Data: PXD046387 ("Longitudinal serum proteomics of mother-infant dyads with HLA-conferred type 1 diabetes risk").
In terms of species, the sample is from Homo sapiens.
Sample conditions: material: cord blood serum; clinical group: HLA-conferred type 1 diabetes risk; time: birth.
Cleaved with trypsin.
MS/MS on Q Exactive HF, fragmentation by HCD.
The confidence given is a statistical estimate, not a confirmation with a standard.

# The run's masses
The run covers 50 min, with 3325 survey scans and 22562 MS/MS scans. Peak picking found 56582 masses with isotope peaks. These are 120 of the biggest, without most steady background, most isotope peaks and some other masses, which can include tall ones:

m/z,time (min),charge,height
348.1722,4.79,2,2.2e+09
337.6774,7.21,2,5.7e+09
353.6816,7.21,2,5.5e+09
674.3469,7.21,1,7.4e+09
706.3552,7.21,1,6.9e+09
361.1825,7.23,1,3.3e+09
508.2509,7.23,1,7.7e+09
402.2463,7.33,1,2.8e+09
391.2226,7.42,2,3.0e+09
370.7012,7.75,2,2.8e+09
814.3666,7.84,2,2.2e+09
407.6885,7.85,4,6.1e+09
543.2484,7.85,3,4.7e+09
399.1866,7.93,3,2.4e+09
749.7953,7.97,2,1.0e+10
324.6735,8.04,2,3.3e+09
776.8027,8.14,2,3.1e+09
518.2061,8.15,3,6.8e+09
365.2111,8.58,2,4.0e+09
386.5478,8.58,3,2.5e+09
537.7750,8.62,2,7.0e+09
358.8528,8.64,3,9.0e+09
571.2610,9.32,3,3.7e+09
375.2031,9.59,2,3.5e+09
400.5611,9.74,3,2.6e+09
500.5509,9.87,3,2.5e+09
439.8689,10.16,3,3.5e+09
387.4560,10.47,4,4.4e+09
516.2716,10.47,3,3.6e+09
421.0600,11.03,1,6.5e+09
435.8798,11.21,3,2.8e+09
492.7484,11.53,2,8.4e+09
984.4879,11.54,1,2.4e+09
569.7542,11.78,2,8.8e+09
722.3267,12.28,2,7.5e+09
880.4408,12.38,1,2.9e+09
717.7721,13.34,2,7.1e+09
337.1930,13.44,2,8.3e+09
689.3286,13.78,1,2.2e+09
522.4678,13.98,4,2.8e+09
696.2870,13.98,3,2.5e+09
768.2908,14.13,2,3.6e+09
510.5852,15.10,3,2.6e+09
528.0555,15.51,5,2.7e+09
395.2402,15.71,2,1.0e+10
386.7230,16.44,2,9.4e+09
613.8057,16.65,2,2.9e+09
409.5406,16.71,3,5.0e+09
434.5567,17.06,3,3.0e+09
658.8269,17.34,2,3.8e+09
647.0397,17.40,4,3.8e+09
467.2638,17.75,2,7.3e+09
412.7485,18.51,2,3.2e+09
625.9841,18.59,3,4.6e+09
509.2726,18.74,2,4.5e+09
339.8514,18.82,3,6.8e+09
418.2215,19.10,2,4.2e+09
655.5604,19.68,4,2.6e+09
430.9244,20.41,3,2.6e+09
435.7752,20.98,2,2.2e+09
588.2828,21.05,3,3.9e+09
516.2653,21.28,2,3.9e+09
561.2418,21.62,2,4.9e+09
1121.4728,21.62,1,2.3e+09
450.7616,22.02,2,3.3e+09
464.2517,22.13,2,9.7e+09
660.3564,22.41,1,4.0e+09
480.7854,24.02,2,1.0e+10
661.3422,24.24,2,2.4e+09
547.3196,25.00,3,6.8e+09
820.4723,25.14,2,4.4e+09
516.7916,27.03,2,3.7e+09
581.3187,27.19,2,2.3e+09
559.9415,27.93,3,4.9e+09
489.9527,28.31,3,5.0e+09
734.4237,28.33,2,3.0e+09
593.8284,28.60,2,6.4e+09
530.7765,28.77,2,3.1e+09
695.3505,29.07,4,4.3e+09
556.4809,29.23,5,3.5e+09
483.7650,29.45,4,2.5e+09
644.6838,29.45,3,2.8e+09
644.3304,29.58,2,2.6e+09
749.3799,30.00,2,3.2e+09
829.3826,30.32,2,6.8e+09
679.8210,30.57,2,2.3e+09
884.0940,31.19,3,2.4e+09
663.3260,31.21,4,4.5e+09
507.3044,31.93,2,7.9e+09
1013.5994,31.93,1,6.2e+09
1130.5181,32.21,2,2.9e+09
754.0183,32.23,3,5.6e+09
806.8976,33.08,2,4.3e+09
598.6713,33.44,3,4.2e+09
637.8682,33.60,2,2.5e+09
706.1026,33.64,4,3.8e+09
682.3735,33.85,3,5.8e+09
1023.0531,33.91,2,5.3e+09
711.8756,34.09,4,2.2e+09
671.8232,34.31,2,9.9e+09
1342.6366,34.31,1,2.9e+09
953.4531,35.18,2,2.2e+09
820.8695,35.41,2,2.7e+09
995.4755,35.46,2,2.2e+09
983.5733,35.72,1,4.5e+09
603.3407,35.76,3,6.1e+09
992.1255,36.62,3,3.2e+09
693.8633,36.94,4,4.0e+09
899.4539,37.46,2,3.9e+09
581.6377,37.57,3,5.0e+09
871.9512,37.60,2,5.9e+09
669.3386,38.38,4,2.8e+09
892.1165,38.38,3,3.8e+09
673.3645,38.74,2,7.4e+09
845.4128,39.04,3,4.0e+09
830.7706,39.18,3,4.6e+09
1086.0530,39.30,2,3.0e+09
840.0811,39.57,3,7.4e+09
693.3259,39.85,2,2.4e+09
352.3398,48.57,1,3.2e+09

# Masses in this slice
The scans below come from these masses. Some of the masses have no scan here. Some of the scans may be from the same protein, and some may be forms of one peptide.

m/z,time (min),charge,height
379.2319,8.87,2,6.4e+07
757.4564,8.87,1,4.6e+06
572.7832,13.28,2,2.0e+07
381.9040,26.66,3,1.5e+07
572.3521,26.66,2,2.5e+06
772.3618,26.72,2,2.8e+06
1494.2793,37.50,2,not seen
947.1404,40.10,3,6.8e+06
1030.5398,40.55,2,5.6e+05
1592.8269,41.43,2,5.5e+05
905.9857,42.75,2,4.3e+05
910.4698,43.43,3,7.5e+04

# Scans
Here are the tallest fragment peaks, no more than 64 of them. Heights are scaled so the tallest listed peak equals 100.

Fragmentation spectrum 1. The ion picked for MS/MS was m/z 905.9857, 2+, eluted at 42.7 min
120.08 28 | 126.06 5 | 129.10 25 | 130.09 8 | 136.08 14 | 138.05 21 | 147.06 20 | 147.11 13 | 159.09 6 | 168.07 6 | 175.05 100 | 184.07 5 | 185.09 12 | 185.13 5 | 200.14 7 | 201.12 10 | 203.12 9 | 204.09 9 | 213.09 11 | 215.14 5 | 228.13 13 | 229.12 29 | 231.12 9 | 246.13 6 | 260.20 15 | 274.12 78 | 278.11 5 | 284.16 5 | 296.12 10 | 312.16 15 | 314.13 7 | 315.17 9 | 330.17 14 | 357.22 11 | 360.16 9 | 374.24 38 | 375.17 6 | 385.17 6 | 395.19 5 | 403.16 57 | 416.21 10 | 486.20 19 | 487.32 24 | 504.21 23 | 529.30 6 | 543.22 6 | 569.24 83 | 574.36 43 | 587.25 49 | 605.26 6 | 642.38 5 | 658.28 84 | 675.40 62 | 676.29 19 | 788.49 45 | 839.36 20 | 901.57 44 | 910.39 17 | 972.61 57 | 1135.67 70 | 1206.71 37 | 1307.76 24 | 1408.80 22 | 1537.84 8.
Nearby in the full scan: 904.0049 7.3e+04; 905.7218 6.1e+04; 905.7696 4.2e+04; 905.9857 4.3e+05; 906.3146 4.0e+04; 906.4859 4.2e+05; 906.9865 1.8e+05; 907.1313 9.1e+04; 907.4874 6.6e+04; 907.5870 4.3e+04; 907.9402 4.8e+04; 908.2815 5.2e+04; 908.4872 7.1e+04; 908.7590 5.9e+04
Possible sequences:
1. (+43.01)-MVETTAYALLTSLNLK 90%
Protein: Complement C5 (C5, P01031)
Assignments:
b1: 175.05
b6-18: 658.28
b2: 274.12
y10: 1135.67
y6: 675.40
b3: 403.16
y9: 972.61
b5-18: 587.25
y7: 788.49
y8: 901.57
y5: 574.36
y3: 374.24
y11: 1206.71
VE internal: 229.12
y1-18: 129.10
y4: 487.32
y12: 1307.76
b4: 504.21
y13: 1408.80
b7: 839.36
a1: 147.06
b4-18: 486.20
b6: 676.29
b8: 910.39
VET-18 internal: 312.16
y2: 260.20
immonium Y: 136.08
VET internal: 330.17
y1: 147.11
LN internal: 228.13
y3-17: 357.22
TSLN internal: 416.21
SL internal: 201.12
SLN internal: 315.17
y14: 1537.84
y1-17: 130.09
LN-28 internal: 200.14
b5: 605.26
a2: 246.13
a3: 375.17
LT internal: 215.14
AL internal: 185.13

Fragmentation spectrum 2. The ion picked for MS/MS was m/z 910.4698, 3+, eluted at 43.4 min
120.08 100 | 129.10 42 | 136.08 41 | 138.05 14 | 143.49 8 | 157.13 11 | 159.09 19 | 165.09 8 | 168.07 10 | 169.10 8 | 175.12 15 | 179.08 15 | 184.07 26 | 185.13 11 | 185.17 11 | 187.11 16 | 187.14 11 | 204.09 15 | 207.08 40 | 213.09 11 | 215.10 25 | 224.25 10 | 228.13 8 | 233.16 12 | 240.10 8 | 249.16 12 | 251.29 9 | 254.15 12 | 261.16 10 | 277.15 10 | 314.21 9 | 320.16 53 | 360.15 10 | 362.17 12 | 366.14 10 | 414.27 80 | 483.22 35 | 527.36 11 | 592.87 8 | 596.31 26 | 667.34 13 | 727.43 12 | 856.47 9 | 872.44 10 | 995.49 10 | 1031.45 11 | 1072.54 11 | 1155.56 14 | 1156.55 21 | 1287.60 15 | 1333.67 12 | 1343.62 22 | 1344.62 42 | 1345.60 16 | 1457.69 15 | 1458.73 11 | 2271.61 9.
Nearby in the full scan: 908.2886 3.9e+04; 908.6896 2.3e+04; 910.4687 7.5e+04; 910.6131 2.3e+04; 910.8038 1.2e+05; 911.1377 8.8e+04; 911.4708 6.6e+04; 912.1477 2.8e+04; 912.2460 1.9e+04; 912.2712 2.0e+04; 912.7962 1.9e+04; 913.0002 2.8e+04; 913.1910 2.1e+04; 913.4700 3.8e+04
Possible sequences:
1. (+43.01)-YLYIAVTVIESTGGFSEEAEIPGIK 40%
2. another sequence or form 60%
Protein: Complement C5 (C5, P01031), if the peptide is right
Assignments:
immonium F: 120.08
y4: 414.27
b2: 320.16
y1-18: 129.10
immonium Y: 136.08
b1: 207.08
b3: 483.22
b4: 596.31
a1: 179.08
b5: 667.34
y7: 727.43
y13: 1333.67
LY-28 internal: 249.16
IA internal: 185.13
y10: 1072.54
y5: 527.36
IA-28 internal: 157.13
LY internal: 277.15
y8: 856.47
TVI internal: 314.21

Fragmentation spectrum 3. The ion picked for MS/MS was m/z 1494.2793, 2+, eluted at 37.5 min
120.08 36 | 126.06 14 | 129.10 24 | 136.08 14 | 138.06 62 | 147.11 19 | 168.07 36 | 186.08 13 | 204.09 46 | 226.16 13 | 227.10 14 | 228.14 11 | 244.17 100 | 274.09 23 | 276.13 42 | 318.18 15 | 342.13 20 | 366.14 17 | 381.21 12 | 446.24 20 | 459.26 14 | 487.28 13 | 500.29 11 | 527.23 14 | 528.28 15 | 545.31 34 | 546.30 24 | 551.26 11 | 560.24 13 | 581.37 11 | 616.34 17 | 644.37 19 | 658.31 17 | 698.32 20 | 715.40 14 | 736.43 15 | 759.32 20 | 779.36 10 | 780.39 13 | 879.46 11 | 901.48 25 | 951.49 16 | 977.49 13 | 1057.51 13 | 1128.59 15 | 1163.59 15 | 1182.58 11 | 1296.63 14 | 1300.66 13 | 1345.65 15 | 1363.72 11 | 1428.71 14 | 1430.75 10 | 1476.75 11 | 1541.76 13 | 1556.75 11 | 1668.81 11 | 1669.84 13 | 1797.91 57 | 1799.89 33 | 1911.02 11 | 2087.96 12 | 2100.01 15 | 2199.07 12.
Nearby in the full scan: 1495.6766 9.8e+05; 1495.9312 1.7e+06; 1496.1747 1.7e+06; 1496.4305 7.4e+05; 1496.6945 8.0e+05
Possible sequences:
1. GLFQVVSGGMVLQLQQGDQVWVEKDPK picked at isotope +2 99%
Protein: Complement C1q subcomponent subunit A (C1QA, P02745)
Assignments:
y2: 244.17
y15: 1797.91
immonium F: 120.08
b5: 545.31
y7: 901.48
y1-18: 129.10
b4: 446.24
y1: 147.11
b6: 644.37
y5: 616.34
b5-17: 528.28
y9: 1128.59
b3: 318.18
y12: 1428.71
y6: 715.40
y14: 1669.84
y2-18: 226.16
y4: 487.28
y11: 1300.66
y16: 1911.02
y13: 1556.75

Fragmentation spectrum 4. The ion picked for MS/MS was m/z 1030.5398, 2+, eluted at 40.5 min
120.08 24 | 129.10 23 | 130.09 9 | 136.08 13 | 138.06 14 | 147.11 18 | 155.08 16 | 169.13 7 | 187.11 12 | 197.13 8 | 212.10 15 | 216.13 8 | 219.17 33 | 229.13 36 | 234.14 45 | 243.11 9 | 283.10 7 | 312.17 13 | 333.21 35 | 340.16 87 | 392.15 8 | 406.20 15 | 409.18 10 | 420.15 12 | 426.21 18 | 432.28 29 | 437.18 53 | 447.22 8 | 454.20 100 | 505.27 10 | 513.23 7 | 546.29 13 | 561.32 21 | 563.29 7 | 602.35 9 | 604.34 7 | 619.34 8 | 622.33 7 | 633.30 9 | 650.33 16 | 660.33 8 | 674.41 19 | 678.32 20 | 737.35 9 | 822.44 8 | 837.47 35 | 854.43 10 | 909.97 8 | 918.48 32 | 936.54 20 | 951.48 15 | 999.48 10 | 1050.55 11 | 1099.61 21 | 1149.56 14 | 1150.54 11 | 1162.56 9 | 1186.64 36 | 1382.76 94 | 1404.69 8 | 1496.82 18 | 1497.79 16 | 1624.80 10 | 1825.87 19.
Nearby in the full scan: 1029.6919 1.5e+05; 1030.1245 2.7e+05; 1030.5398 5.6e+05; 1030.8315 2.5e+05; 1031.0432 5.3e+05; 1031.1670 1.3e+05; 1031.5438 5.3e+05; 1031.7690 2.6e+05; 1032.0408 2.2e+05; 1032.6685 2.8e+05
Possible sequences:
1. (-17.03)-QLPGGQNPVSYVYLEVVSK 99%
Protein: Complement C5 (C5, P01031)
Assignments:
PGGQN internal: 454.20
y12: 1382.76
QNP internal: 340.16
y2: 234.14
y10: 1186.64
y7: 837.47
y3: 333.21
y17^2: 918.48
y4: 432.28
y1-18: 129.10
y5: 561.32
y9: 1099.61
b7: 678.32
y8: 936.54
y6: 674.41
y1: 147.11
YVY internal: 426.21
a7: 650.33
PGG internal: 212.10
YLE internal: 406.20
immonium Y: 136.08
PVSYV internal: 546.29
VYLE internal: 505.27
y1-17: 130.09
GGQ internal: 243.11
PVSY internal: 447.22
y2-18: 216.13
y17-17^2: 909.97
a2: 197.13

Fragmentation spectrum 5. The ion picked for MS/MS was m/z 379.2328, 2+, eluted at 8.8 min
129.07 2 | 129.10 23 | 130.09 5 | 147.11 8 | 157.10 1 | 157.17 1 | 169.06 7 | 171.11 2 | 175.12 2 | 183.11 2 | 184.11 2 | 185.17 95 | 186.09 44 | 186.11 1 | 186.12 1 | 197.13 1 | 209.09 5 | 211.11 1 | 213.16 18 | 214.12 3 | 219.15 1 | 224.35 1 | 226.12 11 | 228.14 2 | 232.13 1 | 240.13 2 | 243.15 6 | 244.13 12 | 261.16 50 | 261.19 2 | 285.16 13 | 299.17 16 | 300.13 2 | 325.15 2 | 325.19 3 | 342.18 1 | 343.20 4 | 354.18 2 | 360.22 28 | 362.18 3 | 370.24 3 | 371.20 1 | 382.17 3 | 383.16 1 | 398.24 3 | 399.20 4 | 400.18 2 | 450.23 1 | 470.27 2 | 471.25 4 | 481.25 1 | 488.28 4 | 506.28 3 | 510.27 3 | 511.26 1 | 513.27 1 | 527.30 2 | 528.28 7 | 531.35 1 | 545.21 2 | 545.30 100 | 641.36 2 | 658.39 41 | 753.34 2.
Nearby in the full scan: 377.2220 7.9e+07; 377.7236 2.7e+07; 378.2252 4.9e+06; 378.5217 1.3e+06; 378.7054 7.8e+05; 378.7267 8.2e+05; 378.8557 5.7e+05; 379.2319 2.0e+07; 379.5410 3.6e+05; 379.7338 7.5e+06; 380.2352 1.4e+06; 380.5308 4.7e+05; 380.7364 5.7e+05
Possible sequences:
1. VLGQVNK 99%
Protein: Complement C5 (C5, P01031)
Assignments:
y5: 545.30
a2: 185.17
y2: 261.16
GQ internal: 186.09
y6: 658.39
y3: 360.22
y1-18: 129.10
b2: 213.16
LGQ internal: 299.17
GQV internal: 285.16
y2-17: 244.13
y1: 147.11
y5-17: 528.28
y2-18: 243.15
y1-17: 130.09
GQVN internal: 399.20
y3-17: 343.20
y4-17: 471.25
y4: 488.28
a4: 370.24
VN internal: 214.12
b4: 398.24
y6-17: 641.36
y4-18: 470.27
LG internal: 171.11
QV internal: 228.14
QVN internal: 342.18
VN-28 internal: 186.12

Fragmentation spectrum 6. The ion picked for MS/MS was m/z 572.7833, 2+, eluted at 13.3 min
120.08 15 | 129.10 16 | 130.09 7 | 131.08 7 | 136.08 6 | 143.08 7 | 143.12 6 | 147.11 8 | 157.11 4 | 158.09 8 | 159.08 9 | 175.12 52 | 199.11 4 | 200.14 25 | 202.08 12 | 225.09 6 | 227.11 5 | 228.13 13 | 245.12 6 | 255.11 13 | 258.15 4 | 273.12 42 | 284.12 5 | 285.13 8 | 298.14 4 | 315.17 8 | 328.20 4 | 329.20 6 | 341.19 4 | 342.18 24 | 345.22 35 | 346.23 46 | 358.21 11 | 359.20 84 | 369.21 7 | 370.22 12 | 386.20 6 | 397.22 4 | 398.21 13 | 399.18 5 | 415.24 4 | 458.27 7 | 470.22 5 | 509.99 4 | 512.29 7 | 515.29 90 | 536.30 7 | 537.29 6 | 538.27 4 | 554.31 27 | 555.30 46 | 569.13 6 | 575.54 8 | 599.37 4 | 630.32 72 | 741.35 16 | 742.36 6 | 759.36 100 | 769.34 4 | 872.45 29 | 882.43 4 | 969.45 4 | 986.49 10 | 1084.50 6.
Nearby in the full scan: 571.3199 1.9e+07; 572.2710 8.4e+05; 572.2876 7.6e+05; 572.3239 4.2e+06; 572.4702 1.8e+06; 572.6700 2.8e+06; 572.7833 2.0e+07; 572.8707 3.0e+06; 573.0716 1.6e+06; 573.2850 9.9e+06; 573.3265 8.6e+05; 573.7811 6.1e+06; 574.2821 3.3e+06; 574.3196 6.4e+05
Possible sequences:
1. ASNLEDGVPSR 99%
Assignments:
y7: 759.36
y5: 515.29
y3: 359.20
y6: 630.32
y1: 175.12
b3: 273.12
y8: 872.45
NL-28 internal: 200.14
y3-17: 342.18
y7-18: 741.35
NL internal: 228.13
b3-18: 255.11
SN internal: 202.08
a4: 358.21
y9: 986.49
b2: 159.08
SNL internal: 315.17
y1-17: 158.09
a2: 131.08
a3: 245.12
b4: 386.20
y3-18: 341.19
b8-17: 769.34
y1-18: 157.11

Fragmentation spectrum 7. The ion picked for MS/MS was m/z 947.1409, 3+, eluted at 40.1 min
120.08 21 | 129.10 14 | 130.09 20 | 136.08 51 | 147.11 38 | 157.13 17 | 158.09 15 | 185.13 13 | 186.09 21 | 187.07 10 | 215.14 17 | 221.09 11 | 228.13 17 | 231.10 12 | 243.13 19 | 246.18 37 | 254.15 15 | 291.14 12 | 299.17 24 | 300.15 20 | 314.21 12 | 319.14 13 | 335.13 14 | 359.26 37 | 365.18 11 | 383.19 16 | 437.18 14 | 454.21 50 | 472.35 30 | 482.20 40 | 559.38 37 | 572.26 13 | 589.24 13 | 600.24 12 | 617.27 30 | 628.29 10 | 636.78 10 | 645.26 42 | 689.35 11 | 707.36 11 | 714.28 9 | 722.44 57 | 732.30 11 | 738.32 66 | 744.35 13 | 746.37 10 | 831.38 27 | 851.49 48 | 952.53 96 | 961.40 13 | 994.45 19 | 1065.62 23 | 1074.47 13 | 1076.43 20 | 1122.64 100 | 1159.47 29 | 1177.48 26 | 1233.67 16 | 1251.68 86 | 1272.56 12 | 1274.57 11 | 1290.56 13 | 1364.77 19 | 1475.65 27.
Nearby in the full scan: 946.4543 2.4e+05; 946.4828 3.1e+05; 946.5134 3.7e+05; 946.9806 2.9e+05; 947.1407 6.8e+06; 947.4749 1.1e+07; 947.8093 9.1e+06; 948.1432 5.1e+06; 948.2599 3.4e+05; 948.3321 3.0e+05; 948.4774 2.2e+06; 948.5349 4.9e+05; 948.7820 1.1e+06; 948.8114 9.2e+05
Possible sequences:
1. YGGGFYSTQDTINAIEGLTEYSLLVK 99%
Protein: Complement C5 (C5, P01031)
Assignments:
y10: 1122.64
y8: 952.53
y11: 1251.68
y6: 722.44
immonium Y: 136.08
a5: 454.21
y7: 851.49
b6: 645.26
b5: 482.20
y1: 147.11
y3: 359.26
y2: 246.18
y5: 559.38
y4: 472.35
a6: 617.27
b11-18: 1159.47
b14: 1475.65
b11: 1177.48
INA internal: 299.17
y9: 1065.62
NA internal: 186.09
immonium F: 120.08
IEG internal: 300.15
y1-17: 130.09
b10: 1076.43
y12: 1364.77
IE internal: 243.13
IN internal: 228.13
TI internal: 215.14
AI-28 internal: 157.13
y11-18: 1233.67
NA-28 internal: 158.09
y1-18: 129.10
b4: 335.13
b9: 961.40
GGGF internal: 319.14
AI internal: 185.13
b12: 1290.56
TE internal: 231.10
b12-18: 1272.56
SLL internal: 314.21
b7: 732.30
b2: 221.09
EG internal: 187.07
b7-18: 714.28

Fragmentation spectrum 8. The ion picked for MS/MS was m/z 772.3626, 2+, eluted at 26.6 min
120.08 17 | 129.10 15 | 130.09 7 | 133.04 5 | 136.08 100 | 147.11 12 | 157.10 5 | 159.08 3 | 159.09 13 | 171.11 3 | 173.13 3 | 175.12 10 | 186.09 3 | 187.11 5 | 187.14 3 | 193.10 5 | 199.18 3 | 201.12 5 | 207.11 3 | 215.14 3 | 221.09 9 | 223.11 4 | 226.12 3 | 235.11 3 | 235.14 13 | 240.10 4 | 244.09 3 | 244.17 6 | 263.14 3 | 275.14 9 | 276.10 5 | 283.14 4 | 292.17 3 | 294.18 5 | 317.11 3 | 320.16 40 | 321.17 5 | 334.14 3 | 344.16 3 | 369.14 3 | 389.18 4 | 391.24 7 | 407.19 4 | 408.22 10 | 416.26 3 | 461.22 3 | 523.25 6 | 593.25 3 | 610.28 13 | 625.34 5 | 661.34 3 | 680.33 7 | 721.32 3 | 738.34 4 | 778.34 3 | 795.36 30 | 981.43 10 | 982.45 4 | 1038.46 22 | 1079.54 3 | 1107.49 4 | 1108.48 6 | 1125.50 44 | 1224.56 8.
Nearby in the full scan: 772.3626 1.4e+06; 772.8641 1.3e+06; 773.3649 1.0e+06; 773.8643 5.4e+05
Possible sequences:
1. VGYVSGWGQSDNFK 99%
Protein: Haptoglobin-related protein (HPR, P00739)
Assignments:
immonium Y: 136.08
y10: 1125.50
b3: 320.16
y7: 795.36
y9: 1038.46
immonium F: 120.08
a2: 129.10
YV-28 internal: 235.14
immonium W: 159.09
y5: 610.28
y1: 147.11
y3: 408.22
GY internal: 221.09
y11: 1224.56
y1-17: 130.09
y4: 523.25
y2: 294.18
b2: 157.10
VS internal: 187.11
GY-28 internal: 193.10
y6: 738.34
y10-18: 1107.49
y7-18^2: 389.18
GYVS internal: 407.19
a3: 292.17
y7-17: 778.34
y6-17: 721.32
YV internal: 263.14
y5-17: 593.25
GQ internal: 186.09
SDN internal: 317.11

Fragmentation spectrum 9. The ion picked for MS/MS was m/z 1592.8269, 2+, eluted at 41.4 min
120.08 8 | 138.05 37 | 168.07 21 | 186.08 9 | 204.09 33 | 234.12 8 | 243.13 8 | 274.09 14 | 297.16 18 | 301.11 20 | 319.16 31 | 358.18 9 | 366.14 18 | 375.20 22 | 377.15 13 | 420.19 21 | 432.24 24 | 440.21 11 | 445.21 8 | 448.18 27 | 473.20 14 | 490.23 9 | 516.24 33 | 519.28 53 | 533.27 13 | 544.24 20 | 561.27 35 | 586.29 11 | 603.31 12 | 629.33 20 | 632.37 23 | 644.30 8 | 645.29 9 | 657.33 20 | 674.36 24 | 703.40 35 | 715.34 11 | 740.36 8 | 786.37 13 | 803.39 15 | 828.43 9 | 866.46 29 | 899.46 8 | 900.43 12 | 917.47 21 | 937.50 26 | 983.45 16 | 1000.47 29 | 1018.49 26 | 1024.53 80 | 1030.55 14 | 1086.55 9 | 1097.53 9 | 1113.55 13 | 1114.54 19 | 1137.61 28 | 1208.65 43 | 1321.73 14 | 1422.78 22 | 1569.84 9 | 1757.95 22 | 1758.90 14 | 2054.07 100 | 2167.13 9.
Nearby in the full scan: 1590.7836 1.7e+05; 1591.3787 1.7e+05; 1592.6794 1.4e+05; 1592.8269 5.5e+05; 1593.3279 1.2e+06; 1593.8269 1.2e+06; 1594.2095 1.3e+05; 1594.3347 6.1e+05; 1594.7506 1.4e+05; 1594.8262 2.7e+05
Possible sequences:
1. ADNFLLENTLPAQSTFTLAISAYALSLGDK 99%
Protein: Complement C5 (C5, P01031)
Assignments:
y20: 2054.07
y10: 1024.53
y5: 519.28
y12: 1208.65
b5: 561.27
y7: 703.40
y3: 319.16
b9-18: 1000.47
y8: 866.46
y11: 1137.61
b4: 448.18
b9: 1018.49
y9: 937.50
y4: 432.24
b6: 674.36
y6: 632.37
y14: 1422.78
y17: 1757.95
NFL internal: 375.20
a4: 420.19
b5-17: 544.24
b6-17: 657.33
b3: 301.11
b10-17: 1114.54
PAQ internal: 297.16
b7: 803.39
y13: 1321.73
b7-17: 786.37
DNF internal: 377.15
b10-18: 1113.55
a5: 533.27
y15: 1569.84
y21: 2167.13
DNFL internal: 490.23
LE internal: 243.13
immonium F: 120.08

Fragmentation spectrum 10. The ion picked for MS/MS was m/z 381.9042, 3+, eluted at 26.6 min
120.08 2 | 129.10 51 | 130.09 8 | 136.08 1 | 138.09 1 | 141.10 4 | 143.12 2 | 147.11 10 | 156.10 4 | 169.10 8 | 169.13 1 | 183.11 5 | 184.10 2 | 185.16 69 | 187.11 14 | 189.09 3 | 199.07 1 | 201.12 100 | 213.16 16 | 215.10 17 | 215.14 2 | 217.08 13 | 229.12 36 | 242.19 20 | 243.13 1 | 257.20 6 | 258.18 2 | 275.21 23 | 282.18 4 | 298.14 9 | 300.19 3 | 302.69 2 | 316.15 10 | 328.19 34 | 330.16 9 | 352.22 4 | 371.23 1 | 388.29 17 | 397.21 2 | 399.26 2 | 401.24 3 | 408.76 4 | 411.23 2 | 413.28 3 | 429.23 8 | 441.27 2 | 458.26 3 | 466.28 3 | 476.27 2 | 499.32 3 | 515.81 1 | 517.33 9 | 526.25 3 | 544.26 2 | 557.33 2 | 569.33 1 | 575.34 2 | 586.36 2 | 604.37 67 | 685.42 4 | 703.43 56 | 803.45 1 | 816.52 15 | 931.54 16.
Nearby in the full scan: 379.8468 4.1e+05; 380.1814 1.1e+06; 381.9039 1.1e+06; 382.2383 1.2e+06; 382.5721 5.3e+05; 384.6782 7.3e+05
Possible sequences:
1. IVDLVSELKK 99%
Protein: Kallistatin (SERPINA4, P29622)
Assignments:
DL-28 internal: 201.12
a2: 185.16
y5: 604.37
y6: 703.43
y1-18: 129.10
DL internal: 229.12
b3: 328.19
y2: 275.21
LK internal: 242.19
y3: 388.29
VD internal: 215.10
b2: 213.16
y8: 931.54
y7: 816.52
VS internal: 187.11
SE internal: 217.08
y1: 147.11
VSE internal: 316.15
SEL internal: 330.16
VSE-18 internal: 298.14
y4: 517.33
VS-18 internal: 169.10
LVSE internal: 429.23
y1-17: 130.09
y2-18: 257.20
y6^2: 352.22
y6-18: 685.42
y7^2: 408.76
y4-18: 499.32
a3: 300.19
SE-28 internal: 189.09
a4: 413.28
y8^2: 466.28
SELK internal: 458.26
y5-18: 586.36
b4: 441.27
y5^2: 302.69
EL-28 internal: 215.14
y2-17: 258.18
y9^2: 515.81
ELK internal: 371.23
EL internal: 243.13
SE-18 internal: 199.07

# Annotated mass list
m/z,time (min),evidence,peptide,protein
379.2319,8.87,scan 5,VLGQVNK,C5
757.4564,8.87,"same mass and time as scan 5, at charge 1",VLGQVNK,C5
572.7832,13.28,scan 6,ASNLEDGVPSR,-
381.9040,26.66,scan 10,IVDLVSELKK,SERPINA4
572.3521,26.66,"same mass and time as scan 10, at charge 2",IVDLVSELKK,SERPINA4
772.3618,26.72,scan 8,VGYVSGWGQSDNFK,HPR
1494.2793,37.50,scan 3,GLFQVVSGGMVLQLQQGDQVWVEKDPK picked at isotope +2,C1QA
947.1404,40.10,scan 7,YGGGFYSTQDTINAIEGLTEYSLLVK,C5
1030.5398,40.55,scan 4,(-17.03)-QLPGGQNPVSYVYLEVVSK,C5
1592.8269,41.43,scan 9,ADNFLLENTLPAQSTFTLAISAYALSLGDK,C5
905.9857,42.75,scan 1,(+43.01)-MVETTAYALLTSLNLK,C5
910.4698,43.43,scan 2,(+43.01)-YLYIAVTVIESTGGFSEEAEIPGIK (only a guess),"C5, if the peptide is right"

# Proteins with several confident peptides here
- Scans 1, 4, 5, 7 and 9: 5 peptides of Complement C5 (C5, P01031). These scans cover residues 91-109, 1085-1091, 1171-1200, 1247-1262 and 1280-1305 of its 1676 residues. Scan 2 may belong here too.